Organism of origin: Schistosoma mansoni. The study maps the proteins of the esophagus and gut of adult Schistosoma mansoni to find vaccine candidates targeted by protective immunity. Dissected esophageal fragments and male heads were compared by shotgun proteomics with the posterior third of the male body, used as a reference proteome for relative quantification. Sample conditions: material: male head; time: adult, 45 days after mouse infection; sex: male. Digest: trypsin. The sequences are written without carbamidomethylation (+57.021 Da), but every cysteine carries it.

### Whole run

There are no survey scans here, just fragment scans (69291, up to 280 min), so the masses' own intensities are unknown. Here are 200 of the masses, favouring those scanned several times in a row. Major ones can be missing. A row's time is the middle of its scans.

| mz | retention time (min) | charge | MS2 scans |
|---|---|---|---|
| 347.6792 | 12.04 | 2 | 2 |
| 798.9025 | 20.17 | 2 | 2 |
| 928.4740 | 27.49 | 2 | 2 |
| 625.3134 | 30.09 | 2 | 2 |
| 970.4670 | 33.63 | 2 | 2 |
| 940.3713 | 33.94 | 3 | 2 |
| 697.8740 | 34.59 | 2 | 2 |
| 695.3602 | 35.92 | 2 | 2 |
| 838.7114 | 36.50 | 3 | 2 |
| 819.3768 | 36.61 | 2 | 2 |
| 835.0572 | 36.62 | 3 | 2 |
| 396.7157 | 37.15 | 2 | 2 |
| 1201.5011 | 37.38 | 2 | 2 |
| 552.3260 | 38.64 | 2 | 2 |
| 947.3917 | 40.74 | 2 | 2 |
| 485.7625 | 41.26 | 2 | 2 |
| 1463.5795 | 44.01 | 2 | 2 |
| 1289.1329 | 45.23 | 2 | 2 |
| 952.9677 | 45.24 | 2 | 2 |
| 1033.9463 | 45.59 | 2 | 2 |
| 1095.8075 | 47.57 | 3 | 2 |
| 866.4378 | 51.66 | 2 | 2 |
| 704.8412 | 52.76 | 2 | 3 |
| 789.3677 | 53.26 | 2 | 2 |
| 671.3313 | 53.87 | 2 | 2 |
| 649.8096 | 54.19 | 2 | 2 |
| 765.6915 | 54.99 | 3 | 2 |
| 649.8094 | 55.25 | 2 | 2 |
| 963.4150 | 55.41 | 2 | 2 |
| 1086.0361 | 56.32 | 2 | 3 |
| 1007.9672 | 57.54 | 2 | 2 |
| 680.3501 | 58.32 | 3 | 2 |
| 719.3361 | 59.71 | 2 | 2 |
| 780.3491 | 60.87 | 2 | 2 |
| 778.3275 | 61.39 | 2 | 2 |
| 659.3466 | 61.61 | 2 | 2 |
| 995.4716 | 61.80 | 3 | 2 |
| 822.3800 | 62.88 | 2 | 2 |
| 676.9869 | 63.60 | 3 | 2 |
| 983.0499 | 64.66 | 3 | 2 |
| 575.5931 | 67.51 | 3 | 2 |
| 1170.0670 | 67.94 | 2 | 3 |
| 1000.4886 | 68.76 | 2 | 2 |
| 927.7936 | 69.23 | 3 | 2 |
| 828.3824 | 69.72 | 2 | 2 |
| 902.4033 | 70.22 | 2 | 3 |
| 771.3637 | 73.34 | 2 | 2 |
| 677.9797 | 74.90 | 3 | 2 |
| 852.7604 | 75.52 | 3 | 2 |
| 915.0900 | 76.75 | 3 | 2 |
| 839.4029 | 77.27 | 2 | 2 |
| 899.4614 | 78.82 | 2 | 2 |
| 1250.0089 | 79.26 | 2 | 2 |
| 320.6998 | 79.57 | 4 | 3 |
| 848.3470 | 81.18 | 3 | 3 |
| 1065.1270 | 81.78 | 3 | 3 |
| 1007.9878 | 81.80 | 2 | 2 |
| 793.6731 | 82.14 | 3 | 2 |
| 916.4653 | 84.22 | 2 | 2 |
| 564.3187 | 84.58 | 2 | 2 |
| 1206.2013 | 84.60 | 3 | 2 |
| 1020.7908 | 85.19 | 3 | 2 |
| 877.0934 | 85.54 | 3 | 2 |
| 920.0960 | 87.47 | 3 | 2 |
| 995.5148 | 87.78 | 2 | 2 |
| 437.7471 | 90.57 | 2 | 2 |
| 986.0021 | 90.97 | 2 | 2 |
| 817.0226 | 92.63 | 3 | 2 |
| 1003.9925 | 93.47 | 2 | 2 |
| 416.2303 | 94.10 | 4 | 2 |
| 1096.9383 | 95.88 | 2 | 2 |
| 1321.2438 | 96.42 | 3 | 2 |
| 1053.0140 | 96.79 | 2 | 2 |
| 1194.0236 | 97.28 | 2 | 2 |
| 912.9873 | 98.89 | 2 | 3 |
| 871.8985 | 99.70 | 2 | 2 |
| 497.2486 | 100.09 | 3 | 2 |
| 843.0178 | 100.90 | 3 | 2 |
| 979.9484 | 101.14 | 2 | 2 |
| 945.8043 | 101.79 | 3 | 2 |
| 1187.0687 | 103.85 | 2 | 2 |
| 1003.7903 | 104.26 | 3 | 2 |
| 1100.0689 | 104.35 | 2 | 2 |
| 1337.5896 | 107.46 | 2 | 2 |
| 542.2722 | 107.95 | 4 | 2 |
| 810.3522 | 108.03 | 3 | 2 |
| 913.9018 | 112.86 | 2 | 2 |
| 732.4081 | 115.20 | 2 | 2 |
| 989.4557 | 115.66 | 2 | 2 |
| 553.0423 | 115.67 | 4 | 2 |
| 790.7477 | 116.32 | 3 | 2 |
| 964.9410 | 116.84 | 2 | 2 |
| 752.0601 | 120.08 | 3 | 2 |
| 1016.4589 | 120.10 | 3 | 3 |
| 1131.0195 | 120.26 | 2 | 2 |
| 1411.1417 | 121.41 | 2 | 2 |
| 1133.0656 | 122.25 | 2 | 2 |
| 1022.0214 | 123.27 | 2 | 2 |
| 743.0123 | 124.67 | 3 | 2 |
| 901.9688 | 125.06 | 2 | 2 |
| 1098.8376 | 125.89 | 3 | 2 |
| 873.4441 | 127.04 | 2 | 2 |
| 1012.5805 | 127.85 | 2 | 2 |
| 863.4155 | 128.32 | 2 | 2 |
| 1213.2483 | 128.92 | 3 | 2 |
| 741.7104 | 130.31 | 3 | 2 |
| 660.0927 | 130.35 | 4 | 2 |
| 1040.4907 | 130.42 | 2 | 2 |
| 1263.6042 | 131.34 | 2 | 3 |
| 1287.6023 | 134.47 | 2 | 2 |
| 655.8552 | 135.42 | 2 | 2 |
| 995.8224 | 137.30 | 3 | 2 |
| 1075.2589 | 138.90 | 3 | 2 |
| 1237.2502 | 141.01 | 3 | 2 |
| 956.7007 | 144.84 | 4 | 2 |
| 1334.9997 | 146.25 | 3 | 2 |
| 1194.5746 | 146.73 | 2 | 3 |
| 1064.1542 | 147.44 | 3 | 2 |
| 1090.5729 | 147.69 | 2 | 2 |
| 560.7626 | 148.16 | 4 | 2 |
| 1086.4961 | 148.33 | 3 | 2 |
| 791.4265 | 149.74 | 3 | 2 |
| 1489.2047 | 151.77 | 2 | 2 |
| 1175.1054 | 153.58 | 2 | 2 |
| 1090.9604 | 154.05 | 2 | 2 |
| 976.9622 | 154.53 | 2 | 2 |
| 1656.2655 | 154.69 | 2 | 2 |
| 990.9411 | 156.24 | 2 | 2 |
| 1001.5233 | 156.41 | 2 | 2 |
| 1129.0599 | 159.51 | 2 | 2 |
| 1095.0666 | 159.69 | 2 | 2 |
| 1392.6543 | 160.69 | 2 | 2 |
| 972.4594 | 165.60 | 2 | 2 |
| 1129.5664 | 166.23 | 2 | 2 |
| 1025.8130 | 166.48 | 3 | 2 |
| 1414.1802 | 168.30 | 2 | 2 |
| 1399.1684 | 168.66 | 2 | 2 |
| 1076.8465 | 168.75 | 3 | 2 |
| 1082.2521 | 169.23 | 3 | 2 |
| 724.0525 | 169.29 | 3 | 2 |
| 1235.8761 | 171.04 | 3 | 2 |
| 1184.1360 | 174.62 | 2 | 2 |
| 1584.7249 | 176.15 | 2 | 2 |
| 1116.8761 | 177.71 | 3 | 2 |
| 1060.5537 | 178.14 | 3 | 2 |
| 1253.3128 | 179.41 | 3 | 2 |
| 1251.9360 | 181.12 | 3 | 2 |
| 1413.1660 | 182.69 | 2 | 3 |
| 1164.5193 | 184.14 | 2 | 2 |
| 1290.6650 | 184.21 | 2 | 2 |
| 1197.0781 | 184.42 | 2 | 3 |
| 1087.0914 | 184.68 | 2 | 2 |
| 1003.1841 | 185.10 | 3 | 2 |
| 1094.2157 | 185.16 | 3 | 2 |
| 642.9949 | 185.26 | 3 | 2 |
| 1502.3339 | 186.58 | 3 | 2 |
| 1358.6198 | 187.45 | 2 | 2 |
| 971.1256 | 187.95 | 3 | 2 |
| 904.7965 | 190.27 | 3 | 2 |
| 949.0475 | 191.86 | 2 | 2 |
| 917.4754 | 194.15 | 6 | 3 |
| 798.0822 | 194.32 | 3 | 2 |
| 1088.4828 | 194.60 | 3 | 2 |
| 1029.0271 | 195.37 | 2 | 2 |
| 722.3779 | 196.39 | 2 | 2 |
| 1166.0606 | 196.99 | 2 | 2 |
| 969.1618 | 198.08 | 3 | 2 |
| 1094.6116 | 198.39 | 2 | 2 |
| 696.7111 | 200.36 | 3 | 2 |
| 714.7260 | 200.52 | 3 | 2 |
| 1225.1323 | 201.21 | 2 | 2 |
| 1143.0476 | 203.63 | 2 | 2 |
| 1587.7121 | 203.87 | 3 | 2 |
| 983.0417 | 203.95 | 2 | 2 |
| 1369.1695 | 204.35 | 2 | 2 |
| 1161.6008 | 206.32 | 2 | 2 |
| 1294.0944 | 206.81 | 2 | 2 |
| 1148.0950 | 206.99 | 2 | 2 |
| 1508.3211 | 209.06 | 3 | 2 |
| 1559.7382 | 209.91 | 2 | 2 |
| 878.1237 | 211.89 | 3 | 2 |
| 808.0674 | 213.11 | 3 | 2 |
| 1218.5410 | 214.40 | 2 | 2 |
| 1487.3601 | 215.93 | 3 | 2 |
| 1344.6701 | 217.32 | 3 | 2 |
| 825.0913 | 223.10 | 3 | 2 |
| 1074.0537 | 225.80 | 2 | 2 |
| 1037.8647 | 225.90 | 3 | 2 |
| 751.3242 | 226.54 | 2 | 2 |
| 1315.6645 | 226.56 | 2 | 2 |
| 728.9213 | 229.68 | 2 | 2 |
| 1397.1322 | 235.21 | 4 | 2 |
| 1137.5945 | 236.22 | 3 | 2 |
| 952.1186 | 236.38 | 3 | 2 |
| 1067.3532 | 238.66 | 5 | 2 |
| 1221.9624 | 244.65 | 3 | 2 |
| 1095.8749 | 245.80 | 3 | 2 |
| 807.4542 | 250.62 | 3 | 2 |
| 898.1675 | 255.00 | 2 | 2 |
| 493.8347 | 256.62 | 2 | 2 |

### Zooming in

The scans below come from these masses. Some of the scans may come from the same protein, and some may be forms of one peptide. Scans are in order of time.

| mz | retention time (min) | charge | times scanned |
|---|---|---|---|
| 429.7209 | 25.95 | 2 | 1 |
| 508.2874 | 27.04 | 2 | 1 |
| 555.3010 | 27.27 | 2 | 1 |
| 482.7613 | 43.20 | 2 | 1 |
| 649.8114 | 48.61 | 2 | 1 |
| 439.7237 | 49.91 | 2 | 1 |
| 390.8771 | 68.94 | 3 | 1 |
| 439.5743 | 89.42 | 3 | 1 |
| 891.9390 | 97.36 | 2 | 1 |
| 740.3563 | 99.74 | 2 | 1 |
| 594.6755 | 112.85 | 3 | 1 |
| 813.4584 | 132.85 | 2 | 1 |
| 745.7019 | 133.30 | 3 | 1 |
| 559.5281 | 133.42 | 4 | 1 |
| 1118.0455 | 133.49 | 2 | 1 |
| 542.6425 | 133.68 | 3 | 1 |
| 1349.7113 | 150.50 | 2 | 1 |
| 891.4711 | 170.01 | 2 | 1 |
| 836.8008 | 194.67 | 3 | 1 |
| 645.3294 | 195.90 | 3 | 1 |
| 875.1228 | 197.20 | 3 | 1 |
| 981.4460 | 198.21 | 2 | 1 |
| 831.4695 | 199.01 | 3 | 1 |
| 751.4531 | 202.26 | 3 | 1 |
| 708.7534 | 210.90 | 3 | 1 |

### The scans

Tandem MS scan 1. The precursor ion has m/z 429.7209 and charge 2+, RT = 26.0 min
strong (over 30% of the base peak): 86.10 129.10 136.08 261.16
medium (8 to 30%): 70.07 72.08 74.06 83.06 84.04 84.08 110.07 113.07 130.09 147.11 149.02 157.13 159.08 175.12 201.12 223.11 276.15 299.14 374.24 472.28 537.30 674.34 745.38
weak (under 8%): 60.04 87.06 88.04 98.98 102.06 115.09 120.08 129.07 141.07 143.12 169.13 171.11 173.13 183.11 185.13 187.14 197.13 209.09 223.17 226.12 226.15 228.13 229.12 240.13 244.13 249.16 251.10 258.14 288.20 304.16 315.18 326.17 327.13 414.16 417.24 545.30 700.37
Identified fragments:
147.11 → y1
261.16 → y2
374.24 → y3
537.30 → y4
159.08 → b2
129.10 → y1-H2O
130.09 → y1-NH3
244.13 → y2-NH3
141.07 → b2-H2O
223.11 → int(SY-CO)
228.13 → int(LN)
251.10 → int(SY)
299.14 → int(YY-CO)
327.13 → int(YY)
414.16 → int(SYY)
60.04 → imm. S
84.08 → imm. K-NH3
86.10 → imm. L/I
87.06 → imm. N
136.08 → imm. Y
Leading candidate: ASYYLNK
Match probability: 0.99
Next best: -
From: Glycerol-3-phosphate dehydrogenase (A0A3Q0KKE9)
Probable co-eluting peptide: LAEQLER, 2+, precursor 429.74. Ions: y1 175.12, b2 185.13, y2 304.16, y3 417.24, y4 545.30, y5 674.34, y6 745.38

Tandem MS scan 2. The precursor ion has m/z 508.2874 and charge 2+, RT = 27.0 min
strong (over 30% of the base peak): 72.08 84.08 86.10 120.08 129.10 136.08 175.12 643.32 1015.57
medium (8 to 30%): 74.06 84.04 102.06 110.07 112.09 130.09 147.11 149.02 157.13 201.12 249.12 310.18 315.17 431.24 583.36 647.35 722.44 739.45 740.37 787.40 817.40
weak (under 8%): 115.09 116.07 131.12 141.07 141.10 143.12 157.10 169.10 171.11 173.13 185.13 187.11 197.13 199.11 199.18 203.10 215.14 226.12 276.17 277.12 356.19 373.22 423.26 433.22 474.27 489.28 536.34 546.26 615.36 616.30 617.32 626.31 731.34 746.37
Identified fragments:
175.12 → y1
276.17 → y2
373.22 → y3
583.36 → y5
739.45 → y6
277.12 → b2
433.22 → b3
356.19 → y3-NH3
249.12 → a2
1015.57 → prec
74.06 → imm. T
84.04 → imm. E-H2O
86.10 → imm. L/I
102.06 → imm. E
112.09 → imm. R-NH3
120.08 → imm. F
Leading candidate: FERPLPTR
Match probability: 0.95
Next best: -
From: Glycerol-3-phosphate dehydrogenase (A0A3Q0KKE9)

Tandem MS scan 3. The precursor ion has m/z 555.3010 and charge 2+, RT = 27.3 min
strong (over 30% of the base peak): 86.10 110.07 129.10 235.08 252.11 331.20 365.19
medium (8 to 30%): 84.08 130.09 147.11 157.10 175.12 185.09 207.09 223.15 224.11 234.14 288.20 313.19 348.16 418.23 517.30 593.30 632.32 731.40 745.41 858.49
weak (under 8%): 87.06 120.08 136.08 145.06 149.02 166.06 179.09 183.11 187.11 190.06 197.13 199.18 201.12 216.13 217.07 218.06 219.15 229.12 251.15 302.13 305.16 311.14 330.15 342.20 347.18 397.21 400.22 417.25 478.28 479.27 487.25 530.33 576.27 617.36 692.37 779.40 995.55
Identified fragments:
147.11 → y1
234.14 → y2
331.20 → y3
418.23 → y4
517.30 → y5
632.32 → y6
745.41 → y7
858.49 → y8
995.55 → y9
252.11 → b2
365.19 → b3
478.28 → b4
593.30 → b5
692.37 → b6
779.40 → b7
129.10 → y1-H2O
130.09 → y1-NH3
216.13 → y2-H2O
313.19 → y3-H2O
400.22 → y4-H2O
235.08 → b2-NH3
347.18 → b3-H2O
348.16 → b3-NH3
576.27 → b5-NH3
87.06 → a1
224.11 → a2
157.10 → int(SP-CO)
185.09 → int(SP)
187.11 → int(VS)
201.12 → int(ID-CO)
223.15 → int(HI-CO)
229.12 → int(ID)
251.15 → int(HI)
302.13 → int(DVS)
342.20 → int(IID)
84.08 → imm. K-NH3
86.10 → imm. L/I
110.07 → imm. H
Leading candidate: NHIIDVSPSK
Match probability: 0.99
Next best: -
From: Glycerol-3-phosphate dehydrogenase (A0A3Q0KKE9)
Probable co-eluting peptide: SGSM(ox)NSIELR, 2+, precursor 555.27. Ions: b2 145.06, y1 175.12, y2 288.20, y3 417.25, y4 530.33, y5 617.36, y6 731.40

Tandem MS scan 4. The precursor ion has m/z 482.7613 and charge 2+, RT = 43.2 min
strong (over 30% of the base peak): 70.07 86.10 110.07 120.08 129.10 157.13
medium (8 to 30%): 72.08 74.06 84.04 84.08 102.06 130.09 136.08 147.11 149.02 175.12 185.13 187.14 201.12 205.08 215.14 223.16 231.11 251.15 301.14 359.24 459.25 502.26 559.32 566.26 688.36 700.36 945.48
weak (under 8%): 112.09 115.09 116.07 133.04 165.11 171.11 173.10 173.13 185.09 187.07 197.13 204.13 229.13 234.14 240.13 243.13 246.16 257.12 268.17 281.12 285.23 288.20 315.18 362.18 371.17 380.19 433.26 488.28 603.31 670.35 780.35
Identified fragments:
147.11 → y1
234.14 → y2
566.26 → y5
185.13 → b2
129.10 → y1-H2O
130.09 → y1-NH3
502.26 → y5-CH4SO
268.17 → b3-H2O
157.13 → a2
74.06 → imm. T
84.08 → imm. K-NH3
86.10 → imm. L/I
Leading candidate: AITIANM(ox)SK
Match probability: 0.99
Next best: -
From: Glycerol-3-phosphate dehydrogenase (A0A3Q0KKE9)
Probable co-eluting peptide: QFEAELAR, 2+, precursor 482.25. Ions: y1 175.12, y2 246.16, y3 359.24, y4 488.28, y5 559.32, y6 688.36

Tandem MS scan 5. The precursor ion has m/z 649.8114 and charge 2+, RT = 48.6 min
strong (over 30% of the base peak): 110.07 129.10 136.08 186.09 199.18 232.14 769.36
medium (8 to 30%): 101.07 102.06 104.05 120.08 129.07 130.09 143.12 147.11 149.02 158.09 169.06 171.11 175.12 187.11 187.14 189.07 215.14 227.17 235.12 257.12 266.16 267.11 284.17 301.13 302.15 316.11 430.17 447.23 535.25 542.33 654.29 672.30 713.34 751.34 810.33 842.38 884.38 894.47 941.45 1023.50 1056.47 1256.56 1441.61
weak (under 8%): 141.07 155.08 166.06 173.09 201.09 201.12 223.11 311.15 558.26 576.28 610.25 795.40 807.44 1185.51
Identified fragments:
175.12 → y1
232.14 → y2
535.25 → y5
672.30 → y6
769.36 → y7
884.38 → y8
189.07 → b2
302.15 → b3
158.09 → y1-NH3
654.29 → y6-H2O
751.34 → y7-H2O
104.05 → imm. M
110.07 → imm. H
Leading candidate: MGLLDPHTSDGR
Match probability: 0.99
Next best: -
From: Glycerol-3-phosphate dehydrogenase (A0A3Q0KKE9)

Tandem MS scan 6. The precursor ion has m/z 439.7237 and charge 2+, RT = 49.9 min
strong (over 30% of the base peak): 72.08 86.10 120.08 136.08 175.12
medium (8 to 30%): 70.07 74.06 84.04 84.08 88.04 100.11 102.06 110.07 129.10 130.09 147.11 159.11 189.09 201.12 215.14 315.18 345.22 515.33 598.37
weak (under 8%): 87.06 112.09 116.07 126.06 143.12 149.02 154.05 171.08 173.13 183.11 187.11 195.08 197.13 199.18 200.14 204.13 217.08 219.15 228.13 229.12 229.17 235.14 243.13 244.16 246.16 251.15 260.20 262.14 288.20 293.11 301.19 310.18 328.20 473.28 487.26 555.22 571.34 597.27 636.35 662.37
Identified fragments:
175.12 → y1
288.20 → y2
345.22 → y3
515.33 → y5
662.37 → y6
217.08 → b2
328.20 → y3-NH3
598.37 → y6-CH4SO
189.09 → a2
228.13 → int(GLG)
84.04 → imm. E-H2O
86.10 → imm. L/I
102.06 → imm. E
112.09 → imm. R-NH3
Leading candidate: SEM(ox)GLGLR
Match probability: 0.99
Next best: -
From: Glycerol-3-phosphate dehydrogenase (A0A3Q0KKE9)

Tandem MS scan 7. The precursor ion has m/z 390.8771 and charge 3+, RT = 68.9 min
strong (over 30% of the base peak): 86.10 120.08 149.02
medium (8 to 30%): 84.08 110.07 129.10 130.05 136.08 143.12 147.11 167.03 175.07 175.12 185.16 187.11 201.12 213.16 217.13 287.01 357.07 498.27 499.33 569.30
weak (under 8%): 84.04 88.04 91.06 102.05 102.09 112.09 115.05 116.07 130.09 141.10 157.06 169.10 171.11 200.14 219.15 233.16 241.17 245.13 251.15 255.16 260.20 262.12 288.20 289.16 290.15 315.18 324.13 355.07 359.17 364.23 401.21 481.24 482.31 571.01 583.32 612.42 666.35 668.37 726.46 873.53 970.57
Identified fragments:
147.11 → y1
260.20 → y2
583.32 → y5
213.16 → b2
129.10 → y1-H2O
130.09 → y1-NH3
666.35 → y6-CH4SO
185.16 → a2
324.13 → int(GEH)
84.04 → imm. E-H2O
84.08 → imm. K-NH3
86.10 → imm. L/I
88.04 → imm. D
102.05 → imm. E
110.07 → imm. H
Leading candidate: IVDLM(ox)GEHLK
Match probability: 0.90
Next best: -
From: Glycerol-3-phosphate dehydrogenase (A0A3Q0KKE9)

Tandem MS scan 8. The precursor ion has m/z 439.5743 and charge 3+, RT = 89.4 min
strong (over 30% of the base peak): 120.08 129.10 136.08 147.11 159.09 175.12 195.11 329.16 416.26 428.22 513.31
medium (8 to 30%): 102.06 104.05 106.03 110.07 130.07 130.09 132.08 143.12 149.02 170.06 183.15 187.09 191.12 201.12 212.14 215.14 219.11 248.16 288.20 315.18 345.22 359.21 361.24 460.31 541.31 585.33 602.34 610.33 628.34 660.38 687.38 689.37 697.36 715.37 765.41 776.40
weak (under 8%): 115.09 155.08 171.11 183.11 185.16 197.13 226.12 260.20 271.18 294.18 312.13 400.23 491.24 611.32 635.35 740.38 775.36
Identified fragments:
175.12 → y1
288.20 → y2
345.22 → y3
416.26 → y4
602.34 → y5
689.37 → y6
776.40 → y7
329.16 → b3
428.22 → b4
541.31 → b5
628.34 → b6
715.37 → b7
271.18 → y2-NH3
312.13 → b3-NH3
610.33 → b6-H2O
697.36 → b7-H2O
400.23 → a4
513.31 → a5
687.38 → a7
159.09 → imm. W
Leading candidate: RGDVLSSWAGIR
Match probability: 0.99
Next best: -
From: Glycerol-3-phosphate dehydrogenase (A0A3Q0KKE9)

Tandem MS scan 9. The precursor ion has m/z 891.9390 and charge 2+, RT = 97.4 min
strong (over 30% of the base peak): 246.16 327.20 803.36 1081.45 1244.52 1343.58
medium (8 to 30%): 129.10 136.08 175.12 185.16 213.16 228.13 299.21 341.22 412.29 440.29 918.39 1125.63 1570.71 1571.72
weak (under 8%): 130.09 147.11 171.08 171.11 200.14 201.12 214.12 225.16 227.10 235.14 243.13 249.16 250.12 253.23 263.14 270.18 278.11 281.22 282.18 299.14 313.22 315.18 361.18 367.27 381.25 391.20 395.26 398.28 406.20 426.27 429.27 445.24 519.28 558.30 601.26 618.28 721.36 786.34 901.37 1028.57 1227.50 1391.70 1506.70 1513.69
Identified fragments:
175.12 → y1
246.16 → y2
361.18 → y3
618.28 → y5
803.36 → y7
918.39 → y8
1081.45 → y9
1244.52 → y10
1343.58 → y11
1513.69 → y13
1570.71 → y14
213.16 → b2
270.18 → b3
327.20 → b4
440.29 → b5
601.26 → y5-NH3
786.34 → y7-NH3
901.37 → y8-NH3
1227.50 → y10-NH3
185.16 → a2
299.21 → a4
412.29 → a5
171.11 → int(GL)
214.12 → int(VGG)
228.13 → int(GGL)
235.14 → int(VY-CO)
263.14 → int(VY)
136.08 → imm. Y
1571.72 → y14 isotope
Leading candidate: LVGGLVYYDGQQEDAR
Match probability: 0.99
Next best: -
From: Glycerol-3-phosphate dehydrogenase (A0A3Q0KKE9)
Probable co-eluting peptide: NYILDQTNVYPSAQR, 2+, precursor 891.45. Ions: b2 278.11, b3 391.20, y5 558.30, y6 721.36, y12 1391.70

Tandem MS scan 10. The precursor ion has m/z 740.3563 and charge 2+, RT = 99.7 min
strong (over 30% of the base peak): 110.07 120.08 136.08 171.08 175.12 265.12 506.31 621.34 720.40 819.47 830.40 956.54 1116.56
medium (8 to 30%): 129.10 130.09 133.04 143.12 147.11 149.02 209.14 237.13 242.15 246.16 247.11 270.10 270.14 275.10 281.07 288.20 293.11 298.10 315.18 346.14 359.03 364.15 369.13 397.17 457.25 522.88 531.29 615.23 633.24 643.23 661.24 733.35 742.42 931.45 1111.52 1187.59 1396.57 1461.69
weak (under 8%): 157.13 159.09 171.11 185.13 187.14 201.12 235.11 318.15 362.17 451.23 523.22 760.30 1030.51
Identified fragments:
175.12 → y1
246.16 → y2
506.31 → y4
621.34 → y5
720.40 → y6
819.47 → y7
956.54 → y8
1116.56 → y9
1187.59 → y10
293.11 → b2
364.15 → b3
661.24 → b5
760.30 → b6
275.10 → b2-H2O
346.14 → b3-H2O
643.23 → b5-H2O
265.12 → a2
633.24 → a5
157.13 → int(LA-CO)
185.13 → int(LA)
209.14 → int(HV-CO)
235.11 → int(YA)
237.13 → int(HV)
270.10 → int(CH-CO)
298.10 → int(CH)
362.17 → int(VDF)
369.13 → int(ACH)
397.17 → int(CHV)
451.23 → int(HVVD)
110.07 → imm. H
120.08 → imm. F
133.04 → imm. C(cam)
136.08 → imm. Y
Leading candidate: EYACHVVDFLAR
Match probability: 0.99
Next best: -
From: Glycerol-3-phosphate dehydrogenase (A0A3Q0KKE9)

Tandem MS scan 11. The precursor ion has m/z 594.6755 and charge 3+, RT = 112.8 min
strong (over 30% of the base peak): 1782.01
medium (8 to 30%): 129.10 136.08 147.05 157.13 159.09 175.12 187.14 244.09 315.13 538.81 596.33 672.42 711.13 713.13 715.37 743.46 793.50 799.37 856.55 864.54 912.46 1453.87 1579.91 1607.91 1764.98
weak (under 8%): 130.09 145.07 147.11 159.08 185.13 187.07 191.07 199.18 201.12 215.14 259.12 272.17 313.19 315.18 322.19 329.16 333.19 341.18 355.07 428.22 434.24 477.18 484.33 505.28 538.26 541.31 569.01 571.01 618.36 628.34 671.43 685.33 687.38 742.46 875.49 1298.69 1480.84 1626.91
Against scan 8, the neutral mass is about 465.30 Da heavier. Shared peaks include scan 8's b3, b4, b5, b6, b7 and y1.
Identified fragments:
175.12 → y1
484.33 → y4
1453.87 → y13
329.16 → b3
428.22 → b4
541.31 → b5
628.34 → b6
715.37 → b7
1298.69 → b12
1607.91 → b15
793.50 → y7-NH3
864.54 → y8-NH3
687.38 → a7
1579.91 → a15
1782.01 → prec
159.09 → imm. W
Leading candidate: RGDVLSSWAGIRPLVR
Match probability: 0.90
Next best: -
From: Glycerol-3-phosphate dehydrogenase (A0A3Q0KKE9)

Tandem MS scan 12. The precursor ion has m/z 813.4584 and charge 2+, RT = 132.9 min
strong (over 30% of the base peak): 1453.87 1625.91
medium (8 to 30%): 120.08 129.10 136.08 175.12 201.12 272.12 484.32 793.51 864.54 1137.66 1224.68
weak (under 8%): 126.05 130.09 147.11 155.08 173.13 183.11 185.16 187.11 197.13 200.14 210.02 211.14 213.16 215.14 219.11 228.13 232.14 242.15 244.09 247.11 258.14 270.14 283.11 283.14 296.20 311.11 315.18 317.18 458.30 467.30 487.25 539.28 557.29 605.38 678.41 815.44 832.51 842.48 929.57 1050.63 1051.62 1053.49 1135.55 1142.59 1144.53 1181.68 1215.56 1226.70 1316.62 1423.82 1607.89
Compared with scan 11, this peptide measures about 156.10 Da lighter. Shared peaks include that scan's y1, y4 and y13. Shifted by that mass: that scan's b4 to 272.12 (b3 here), b12 to 1142.59 (b11 here).
Identified fragments:
175.12 → y1
484.32 → y4
1453.87 → y13
272.12 → b3
1142.59 → b11
467.30 → y4-NH3
793.51 → y7-NH3
864.54 → y8-NH3
1050.63 → y9-NH3
1137.66 → y10-NH3
1224.68 → y11-NH3
1625.91 → prec
242.15 → int(AGI)
Leading candidate: GDVLSSWAGIRPLVR
Match probability: 0.90
Next best: -
From: Glycerol-3-phosphate dehydrogenase (A0A3Q0KKE9)

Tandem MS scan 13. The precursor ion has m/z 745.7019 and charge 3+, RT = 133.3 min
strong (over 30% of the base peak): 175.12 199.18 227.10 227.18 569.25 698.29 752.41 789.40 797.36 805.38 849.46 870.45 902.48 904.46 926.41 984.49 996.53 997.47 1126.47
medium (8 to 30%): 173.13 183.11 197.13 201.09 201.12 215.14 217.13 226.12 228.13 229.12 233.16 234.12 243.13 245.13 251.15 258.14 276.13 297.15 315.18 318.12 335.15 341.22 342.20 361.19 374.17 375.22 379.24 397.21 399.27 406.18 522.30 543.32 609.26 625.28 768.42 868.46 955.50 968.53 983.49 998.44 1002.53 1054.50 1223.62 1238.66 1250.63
Identified fragments:
175.12 → y1
335.15 → y2
406.18 → y3
569.25 → y4
698.29 → y5
797.36 → y6
926.41 → y7
1126.47 → y9
997.47 → y16^2
379.24 → b3
752.41 → b6
849.46 → b7
996.53 → b8
1238.66 → b10
318.12 → y2-NH3
968.53 → a8
374.17 → int(PEF)
Leading candidate: KLHPEFPFIEAEVEYACR
Match probability: 0.99
Next best: -
From: Glycerol-3-phosphate dehydrogenase (A0A3Q0KKE9)

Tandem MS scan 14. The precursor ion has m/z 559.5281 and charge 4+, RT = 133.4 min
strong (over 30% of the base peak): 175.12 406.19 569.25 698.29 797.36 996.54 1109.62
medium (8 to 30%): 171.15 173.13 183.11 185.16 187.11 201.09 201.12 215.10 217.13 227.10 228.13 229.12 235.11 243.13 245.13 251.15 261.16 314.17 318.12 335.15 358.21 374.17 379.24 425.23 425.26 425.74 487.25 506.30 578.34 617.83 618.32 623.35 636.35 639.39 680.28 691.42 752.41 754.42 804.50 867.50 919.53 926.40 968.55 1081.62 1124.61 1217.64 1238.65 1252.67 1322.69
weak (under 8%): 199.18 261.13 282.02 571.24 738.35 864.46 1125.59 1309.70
The same neutral mass as scan 13, at another charge and at about the same time. Recurring here: scan 13's b10, y1, y2, y3, y4, y5, y6 and y7.
Identified fragments:
175.12 → y1
335.15 → y2
406.19 → y3
569.25 → y4
698.29 → y5
797.36 → y6
926.40 → y7
379.24 → b3
752.41 → b6
425.23 → b7^2
996.54 → b8
1109.62 → b9
1238.65 → b10
1309.70 → b11
318.12 → y2-NH3
680.28 → y5-H2O
1081.62 → a9
201.09 → int(EA)
201.12 → int(EV-CO)
217.13 → int(FP-CO)
227.10 → int(PE)
229.12 → int(EV)
235.11 → int(YA)
243.13 → int(IE)
245.13 → int(FP)
251.15 → int(LH)
314.17 → int(IEA)
374.17 → int(PEF)
487.25 → int(PFIE)
Leading candidate: KLHPEFPFIEAEVEYACR
Match probability: 0.99
Next best: -
From: Glycerol-3-phosphate dehydrogenase (A0A3Q0KKE9)

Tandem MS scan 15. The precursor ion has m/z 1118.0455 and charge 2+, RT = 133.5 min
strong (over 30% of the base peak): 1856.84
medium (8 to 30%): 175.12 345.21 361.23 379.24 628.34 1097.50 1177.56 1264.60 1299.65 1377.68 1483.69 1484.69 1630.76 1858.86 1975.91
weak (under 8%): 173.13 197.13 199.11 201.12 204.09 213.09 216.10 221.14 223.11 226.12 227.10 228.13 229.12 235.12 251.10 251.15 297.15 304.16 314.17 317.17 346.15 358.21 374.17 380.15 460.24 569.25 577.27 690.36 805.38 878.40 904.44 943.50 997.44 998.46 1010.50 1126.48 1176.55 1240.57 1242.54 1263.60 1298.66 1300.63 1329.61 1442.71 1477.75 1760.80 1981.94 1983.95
Same neutral mass as scan 14, in a different charge state and at about the same time. Shared peaks include scan 14's b3, y1 and y4.
Identified fragments:
175.12 → y1
569.25 → y4
997.44 → y8
1126.48 → y9
1483.69 → y12
1630.76 → y13
1856.84 → y15
379.24 → b3
1975.91 → y16-H2O
361.23 → b3-H2O
314.17 → int(IEA)
358.21 → int(PFI)
374.17 → int(PEF)
1484.69 → y12 isotope
Leading candidate: KLHPEFPFIEAEVEYACR
Match probability: 0.90
Next best: -
From: Glycerol-3-phosphate dehydrogenase (A0A3Q0KKE9)

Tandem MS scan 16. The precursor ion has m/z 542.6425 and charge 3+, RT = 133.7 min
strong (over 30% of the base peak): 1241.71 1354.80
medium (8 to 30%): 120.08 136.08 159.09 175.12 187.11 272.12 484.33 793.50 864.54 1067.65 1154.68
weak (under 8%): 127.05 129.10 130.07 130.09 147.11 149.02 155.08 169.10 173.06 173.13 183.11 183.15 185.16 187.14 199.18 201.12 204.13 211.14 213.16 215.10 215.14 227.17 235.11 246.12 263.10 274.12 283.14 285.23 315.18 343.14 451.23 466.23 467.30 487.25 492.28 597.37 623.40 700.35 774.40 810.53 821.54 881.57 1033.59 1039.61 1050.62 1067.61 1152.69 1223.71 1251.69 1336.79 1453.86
The same neutral mass as scan 12, at another charge. Shared peaks include that scan's b3, y1, y4 and y13.
Identified fragments:
175.12 → y1
484.33 → y4
810.53 → y7
881.57 → y8
1067.65 → y9
1154.68 → y10
1241.71 → y11
1354.80 → y12
1453.86 → y13
173.06 → b2
272.12 → b3
467.30 → y4-NH3
623.40 → y5-NH3
793.50 → y7-NH3
864.54 → y8-NH3
1050.62 → y9-NH3
1223.71 → y11-H2O
1336.79 → y12-H2O
173.13 → int(LS-CO)
183.11 → int(LS-H2O)
183.15 → int(PL-CO)
185.16 → int(VL-CO)
187.11 → int(DV-CO)
201.12 → int(LS)
211.14 → int(PL)
213.16 → int(VL)
215.10 → int(DV)
246.12 → int(SW-CO)
274.12 → int(SW)
159.09 → imm. W
Leading candidate: GDVLSSWAGIRPLVR
Match probability: 0.99
Next best: -
From: Glycerol-3-phosphate dehydrogenase (A0A3Q0KKE9)

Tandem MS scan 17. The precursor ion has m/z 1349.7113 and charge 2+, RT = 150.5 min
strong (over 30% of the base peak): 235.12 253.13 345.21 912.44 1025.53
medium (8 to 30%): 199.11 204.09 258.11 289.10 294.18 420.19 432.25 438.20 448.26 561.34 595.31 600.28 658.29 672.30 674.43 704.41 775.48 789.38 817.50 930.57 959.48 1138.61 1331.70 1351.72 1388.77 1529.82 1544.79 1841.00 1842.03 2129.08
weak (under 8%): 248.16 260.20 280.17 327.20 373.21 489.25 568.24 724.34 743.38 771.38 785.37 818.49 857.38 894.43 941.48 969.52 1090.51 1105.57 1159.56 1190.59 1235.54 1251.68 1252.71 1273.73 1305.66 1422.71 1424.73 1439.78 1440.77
Identified fragments:
248.16 → y2
345.21 → y3
432.25 → y4
595.31 → y5
912.44 → y8
1025.53 → y9
1138.61 → y10
1251.68 → y11
1388.77 → y12
1842.03 → y17
258.11 → b2
857.38 → b7
327.20 → y3-H2O
894.43 → y8-H2O
438.20 → b4-H2O
568.24 → int(PGYYS)
600.28 → int(PTICQ)
Leading candidate: EQPTICQPSLGVHIILPGYYSPTK
Match probability: 0.90
Next best: -
From: Glycerol-3-phosphate dehydrogenase (A0A3Q0KKE9)

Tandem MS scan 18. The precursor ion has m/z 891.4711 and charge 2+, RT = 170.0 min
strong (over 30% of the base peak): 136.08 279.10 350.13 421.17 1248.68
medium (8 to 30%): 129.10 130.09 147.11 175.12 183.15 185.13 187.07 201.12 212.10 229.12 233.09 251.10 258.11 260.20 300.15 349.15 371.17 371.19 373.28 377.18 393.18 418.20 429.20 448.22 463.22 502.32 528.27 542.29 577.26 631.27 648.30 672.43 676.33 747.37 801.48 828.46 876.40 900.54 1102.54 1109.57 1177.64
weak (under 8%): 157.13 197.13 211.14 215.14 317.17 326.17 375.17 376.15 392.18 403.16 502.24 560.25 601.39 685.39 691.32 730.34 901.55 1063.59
Identified fragments:
147.11 → y1
260.20 → y2
373.28 → y3
502.32 → y4
601.39 → y5
672.43 → y6
801.48 → y7
900.54 → y8
1063.59 → y9
1177.64 → y10
1248.68 → y11
279.10 → b2
350.13 → b3
421.17 → b4
129.10 → y1-H2O
130.09 → y1-NH3
403.16 → b4-H2O
251.10 → a2
393.18 → a4
157.13 → int(AI-CO)
185.13 → int(AI)
187.07 → int(DA)
201.12 → int(VE-CO)
229.12 → int(VE)
258.11 → int(DAA)
300.15 → int(VEA)
349.15 → int(ANY)
371.19 → int(DAAI)
377.18 → int(NYV)
392.18 → int(YVE)
429.20 → int(EAVE)
448.22 → int(ANYV)
463.22 → int(YVEA)
136.08 → imm. Y
Leading candidate: YDAAIANYVEAVEIIK
Match probability: 0.99
Next best: -
From: Glycerol-3-phosphate dehydrogenase (A0A3Q0KKE9)

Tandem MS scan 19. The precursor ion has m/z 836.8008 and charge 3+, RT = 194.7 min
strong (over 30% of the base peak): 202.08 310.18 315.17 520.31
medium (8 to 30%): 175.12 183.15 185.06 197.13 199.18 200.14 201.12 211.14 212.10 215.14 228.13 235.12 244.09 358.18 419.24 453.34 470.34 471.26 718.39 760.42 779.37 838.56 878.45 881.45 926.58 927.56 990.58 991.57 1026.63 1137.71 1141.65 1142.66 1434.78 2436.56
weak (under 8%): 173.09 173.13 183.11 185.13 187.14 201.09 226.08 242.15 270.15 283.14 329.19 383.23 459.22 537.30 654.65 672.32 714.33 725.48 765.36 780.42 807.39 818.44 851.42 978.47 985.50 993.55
Identified fragments:
310.18 → y2
520.31 → y4
780.42 → y6
990.58 → y8
202.08 → b2
315.17 → b3
185.06 → b2-NH3
358.18 → int(PIM(ox))
419.24 → int(IAPH)
471.26 → int(YPLP)
Leading candidate: SNLIDIAPHLAYPLPIM(ox)LPIYK
Match probability: 0.90
Next best: -
From: Glycerol-3-phosphate dehydrogenase (A0A3Q0KKE9)

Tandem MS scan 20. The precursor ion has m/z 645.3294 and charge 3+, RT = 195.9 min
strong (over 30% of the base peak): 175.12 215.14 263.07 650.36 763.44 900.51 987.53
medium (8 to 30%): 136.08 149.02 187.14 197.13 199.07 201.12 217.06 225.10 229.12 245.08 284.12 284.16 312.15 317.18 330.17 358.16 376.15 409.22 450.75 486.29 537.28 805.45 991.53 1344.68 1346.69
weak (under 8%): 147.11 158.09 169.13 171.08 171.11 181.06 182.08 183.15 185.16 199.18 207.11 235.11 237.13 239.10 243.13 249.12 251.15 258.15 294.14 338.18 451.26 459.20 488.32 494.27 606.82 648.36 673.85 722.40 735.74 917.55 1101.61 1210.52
Identified fragments:
175.12 → y1
409.22 → y3
537.28 → y4
650.36 → y5
763.44 → y6
900.51 → y7
450.75 → y7^2
987.53 → y8
494.27 → y8^2
1344.68 → y11
263.07 → b2
376.15 → b3
158.09 → y1-NH3
317.18 → y5-NH3^2
606.82 → y10-NH3^2
199.07 → b2-CH4SO
312.15 → b3-CH4SO
187.14 → int(LT-CO)
197.13 → int(LT-H2O)
201.12 → int(IS)
207.11 → int(SF-CO)
215.14 → int(LT)
225.10 → int(SH)
229.12 → int(DL)
235.11 → int(SF)
243.13 → int(EI)
245.08 → int(DE)
251.15 → int(HL)
330.17 → int(DLT)
338.18 → int(ISH)
358.16 → int(IDE)
451.26 → int(ISHL)
Leading candidate: M(ox)DLTIDEISHLLQSFR
Match probability: 0.99
Next best: -
From: Glycerol-3-phosphate dehydrogenase (A0A3Q0KKE9)

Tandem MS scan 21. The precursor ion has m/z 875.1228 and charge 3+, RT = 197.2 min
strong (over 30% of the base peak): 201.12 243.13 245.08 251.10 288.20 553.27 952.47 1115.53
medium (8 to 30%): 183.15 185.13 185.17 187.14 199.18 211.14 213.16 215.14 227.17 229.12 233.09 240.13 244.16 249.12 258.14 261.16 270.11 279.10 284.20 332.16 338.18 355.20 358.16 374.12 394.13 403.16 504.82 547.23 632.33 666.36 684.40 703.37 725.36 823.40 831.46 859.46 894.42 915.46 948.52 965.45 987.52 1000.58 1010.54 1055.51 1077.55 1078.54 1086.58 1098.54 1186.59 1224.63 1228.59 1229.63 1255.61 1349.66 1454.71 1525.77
Identified fragments:
632.33 → y6
703.37 → y7
859.46 → y9
987.52 → y11
Leading candidate: M(ox)ASGELFDVLVIGGGATGAGVALDAASR via the M+2 peak
Match probability: 0.60
Next best: FIFNDGTRFVYRLSGTGSSGATLR via the M+1 peak - 0.10; other - 0.30
The fragments do not clearly separate these candidates.
From: Glycerol-3-phosphate dehydrogenase (A0A3Q0KKE9), if the peptide is right

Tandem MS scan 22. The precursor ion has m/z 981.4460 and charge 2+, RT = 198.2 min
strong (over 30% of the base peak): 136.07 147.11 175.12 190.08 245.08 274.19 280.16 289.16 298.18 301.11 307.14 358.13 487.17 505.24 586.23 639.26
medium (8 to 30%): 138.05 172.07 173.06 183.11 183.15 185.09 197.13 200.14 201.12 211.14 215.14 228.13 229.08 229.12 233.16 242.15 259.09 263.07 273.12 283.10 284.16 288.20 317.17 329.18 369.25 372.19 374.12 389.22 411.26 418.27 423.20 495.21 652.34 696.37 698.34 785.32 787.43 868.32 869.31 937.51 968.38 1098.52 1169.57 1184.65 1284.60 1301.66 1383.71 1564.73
Identified fragments:
147.11 → y1
418.27 → y4
696.37 → y6
937.51 → y8
173.06 → b2
301.11 → b3
283.10 → b3-H2O
273.12 → a3
Leading candidate: N(deam)GQVDM(ox)SEFLQFMSAIK
Match probability: 0.45
Next best: NGQ(deam)VDM(ox)SEFLQFMSAIK - 0.05; other - 0.50
Same sequence; the site is what is uncertain.
From: Glycerol-3-phosphate dehydrogenase (A0A3Q0KKE9), if the peptide is right

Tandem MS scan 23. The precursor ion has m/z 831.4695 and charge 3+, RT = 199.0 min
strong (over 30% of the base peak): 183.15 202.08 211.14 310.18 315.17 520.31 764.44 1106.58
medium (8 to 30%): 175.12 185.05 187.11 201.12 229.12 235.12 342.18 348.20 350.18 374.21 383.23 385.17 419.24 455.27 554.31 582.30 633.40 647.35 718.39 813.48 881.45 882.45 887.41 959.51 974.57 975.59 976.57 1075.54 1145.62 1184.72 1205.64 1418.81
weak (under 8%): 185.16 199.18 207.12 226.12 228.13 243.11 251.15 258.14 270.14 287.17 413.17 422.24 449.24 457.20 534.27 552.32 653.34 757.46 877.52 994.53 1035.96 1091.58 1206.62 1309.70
Against scan 19, this peptide measures about 15.99 Da lighter. Recurring here: scan 19's b2, b3, y2 and y4. Shifted by that mass: that scan's y6 to 764.44, y8 to 974.57.
Identified fragments:
310.18 → y2
520.31 → y4
633.40 → y5
764.44 → y6
877.52 → y7
974.57 → y8
1184.72 → y10
1418.81 → y12
202.08 → b2
315.17 → b3
1145.62 → b11
374.21 → y6-NH3^2
185.05 → b2-NH3
287.17 → a3
183.15 → int(PL-CO)
201.12 → int(ID-CO)
207.12 → int(PH-CO)
211.14 → int(PL)
228.13 → int(NL)
229.12 → int(ID)
235.12 → int(PH)
251.15 → int(HL)
348.20 → int(PHL)
419.24 → int(IAPH)
455.27 → int(LPIM)
552.32 → int(PLPIM)
582.30 → int(PHLAY)
Leading candidate: SNLIDIAPHLAYPLPIMLPIYK
Match probability: 0.99
Next best: -
From: Glycerol-3-phosphate dehydrogenase (A0A3Q0KKE9)

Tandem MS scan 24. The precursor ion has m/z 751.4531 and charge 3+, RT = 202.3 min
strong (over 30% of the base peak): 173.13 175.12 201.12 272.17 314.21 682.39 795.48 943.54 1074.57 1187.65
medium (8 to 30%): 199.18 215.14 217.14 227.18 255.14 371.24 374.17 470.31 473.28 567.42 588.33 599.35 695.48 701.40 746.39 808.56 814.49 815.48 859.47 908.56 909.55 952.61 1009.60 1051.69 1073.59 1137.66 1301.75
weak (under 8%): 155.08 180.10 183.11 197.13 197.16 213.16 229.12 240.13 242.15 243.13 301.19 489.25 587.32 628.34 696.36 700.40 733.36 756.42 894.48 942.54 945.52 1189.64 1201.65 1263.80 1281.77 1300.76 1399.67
Identified fragments:
175.12 → y1
272.17 → y2
371.24 → y3
470.31 → y4
599.35 → y5
746.39 → y6
859.47 → y7
1073.59 → y9
1201.65 → y11
567.42 → b5
695.48 → b7
808.56 → b8
952.61 → b10
1051.69 → b11
255.14 → y2-NH3
682.39 → y6-CH4SO
795.48 → y7-CH4SO
908.56 → y8-CH4SO
1009.60 → y9-CH4SO
1137.66 → y11-CH4SO
242.15 → int(IGA)
Leading candidate: KLVLIGAISGVGATILM(ox)EVVPR
Match probability: 0.99
Next best: -
From: Glycerol-3-phosphate dehydrogenase (A0A3Q0KKE9)

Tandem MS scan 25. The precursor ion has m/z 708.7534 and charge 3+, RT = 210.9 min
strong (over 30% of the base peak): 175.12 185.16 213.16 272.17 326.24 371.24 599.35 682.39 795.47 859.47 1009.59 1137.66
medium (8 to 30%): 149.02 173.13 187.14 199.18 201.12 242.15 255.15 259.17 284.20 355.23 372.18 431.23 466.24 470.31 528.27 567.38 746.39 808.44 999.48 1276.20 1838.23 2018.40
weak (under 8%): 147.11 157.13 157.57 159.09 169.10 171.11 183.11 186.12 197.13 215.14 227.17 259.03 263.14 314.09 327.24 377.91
Relative to scan 24, the neutral mass is about 128.10 Da lighter. Shared peaks include scan 24's y1, y2, y3, y4, y5, y6 and y7. Moved by the same mass: scan 24's b7 to 567.38 (b6 here).
Identified fragments:
175.12 → y1
272.17 → y2
371.24 → y3
186.12 → y3^2
470.31 → y4
599.35 → y5
746.39 → y6
859.47 → y7
213.16 → b2
326.24 → b3
567.38 → b6
255.15 → y2-NH3
682.39 → y6-CH4SO
795.47 → y7-CH4SO
1137.66 → y11-CH4SO
185.16 → a2
171.11 → int(IG)
173.13 → int(IS-CO)
183.11 → int(IS-H2O)
187.14 → int(TI-CO)
197.13 → int(VP)
199.18 → int(LI-CO)
201.12 → int(IS)
215.14 → int(TI)
227.17 → int(LI)
242.15 → int(IGA)
284.20 → int(LIG)
355.23 → int(LIGA)
Leading candidate: LVLIGAISGVGATILM(ox)EVVPR
Match probability: 0.99
Next best: -
From: Glycerol-3-phosphate dehydrogenase (A0A3Q0KKE9)

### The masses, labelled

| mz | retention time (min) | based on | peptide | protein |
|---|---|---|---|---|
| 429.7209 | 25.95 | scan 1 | ASYYLNK | Glycerol-3-phosphate dehydrogenase (A0A3Q0KKE9) |
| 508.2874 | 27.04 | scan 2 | FERPLPTR | Glycerol-3-phosphate dehydrogenase (A0A3Q0KKE9) |
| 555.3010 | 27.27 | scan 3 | NHIIDVSPSK | Glycerol-3-phosphate dehydrogenase (A0A3Q0KKE9) |
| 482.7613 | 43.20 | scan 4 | AITIANM(ox)SK | Glycerol-3-phosphate dehydrogenase (A0A3Q0KKE9) |
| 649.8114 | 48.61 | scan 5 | MGLLDPHTSDGR | Glycerol-3-phosphate dehydrogenase (A0A3Q0KKE9) |
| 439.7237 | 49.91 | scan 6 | SEM(ox)GLGLR | Glycerol-3-phosphate dehydrogenase (A0A3Q0KKE9) |
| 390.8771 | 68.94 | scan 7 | IVDLM(ox)GEHLK | Glycerol-3-phosphate dehydrogenase (A0A3Q0KKE9) |
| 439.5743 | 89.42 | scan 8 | RGDVLSSWAGIR | Glycerol-3-phosphate dehydrogenase (A0A3Q0KKE9) |
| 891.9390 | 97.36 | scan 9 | LVGGLVYYDGQQEDAR | Glycerol-3-phosphate dehydrogenase (A0A3Q0KKE9) |
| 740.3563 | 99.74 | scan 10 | EYACHVVDFLAR | Glycerol-3-phosphate dehydrogenase (A0A3Q0KKE9) |
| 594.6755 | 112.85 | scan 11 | RGDVLSSWAGIRPLVR | Glycerol-3-phosphate dehydrogenase (A0A3Q0KKE9) |
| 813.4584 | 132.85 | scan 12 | GDVLSSWAGIRPLVR | Glycerol-3-phosphate dehydrogenase (A0A3Q0KKE9) |
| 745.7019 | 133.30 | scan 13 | KLHPEFPFIEAEVEYACR | Glycerol-3-phosphate dehydrogenase (A0A3Q0KKE9) |
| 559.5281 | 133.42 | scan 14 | KLHPEFPFIEAEVEYACR | Glycerol-3-phosphate dehydrogenase (A0A3Q0KKE9) |
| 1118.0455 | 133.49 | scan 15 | KLHPEFPFIEAEVEYACR | Glycerol-3-phosphate dehydrogenase (A0A3Q0KKE9) |
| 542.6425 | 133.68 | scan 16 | GDVLSSWAGIRPLVR | Glycerol-3-phosphate dehydrogenase (A0A3Q0KKE9) |
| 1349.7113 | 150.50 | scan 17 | EQPTICQPSLGVHIILPGYYSPTK | Glycerol-3-phosphate dehydrogenase (A0A3Q0KKE9) |
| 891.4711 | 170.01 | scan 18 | YDAAIANYVEAVEIIK | Glycerol-3-phosphate dehydrogenase (A0A3Q0KKE9) |
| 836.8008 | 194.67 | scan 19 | SNLIDIAPHLAYPLPIM(ox)LPIYK | Glycerol-3-phosphate dehydrogenase (A0A3Q0KKE9) |
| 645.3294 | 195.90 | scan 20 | M(ox)DLTIDEISHLLQSFR | Glycerol-3-phosphate dehydrogenase (A0A3Q0KKE9) |
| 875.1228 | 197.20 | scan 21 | M(ox)ASGELFDVLVIGGGATGAGVALDAASR via the M+2 peak (uncertain) | Glycerol-3-phosphate dehydrogenase (A0A3Q0KKE9), if the peptide is right |
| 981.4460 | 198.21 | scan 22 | N(deam)GQVDM(ox)SEFLQFMSAIK (only a guess) | Glycerol-3-phosphate dehydrogenase (A0A3Q0KKE9), if the peptide is right |
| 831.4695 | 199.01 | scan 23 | SNLIDIAPHLAYPLPIMLPIYK | Glycerol-3-phosphate dehydrogenase (A0A3Q0KKE9) |
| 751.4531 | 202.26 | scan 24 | KLVLIGAISGVGATILM(ox)EVVPR | Glycerol-3-phosphate dehydrogenase (A0A3Q0KKE9) |
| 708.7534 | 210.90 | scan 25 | LVLIGAISGVGATILM(ox)EVVPR | Glycerol-3-phosphate dehydrogenase (A0A3Q0KKE9) |

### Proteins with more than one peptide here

- Scans 1, 2, 3, 4, 5, 6, 7, 8, 9, 10, 11, 12, 13, 14, 15, 16, 17, 18, 19, 20, 23, 24 and 25: 19 peptides of Glycerol-3-phosphate dehydrogenase (A0A3Q0KKE9). These scans cover residues 10-31, 55-62, 150-171, 196-202, 217-232, 244-259, 322-357, 409-424, 437-446, 524-532, 544-573, 592-601, 620-627 and 634-649 of its 735 residues. Scans 21 and 22 may belong here too.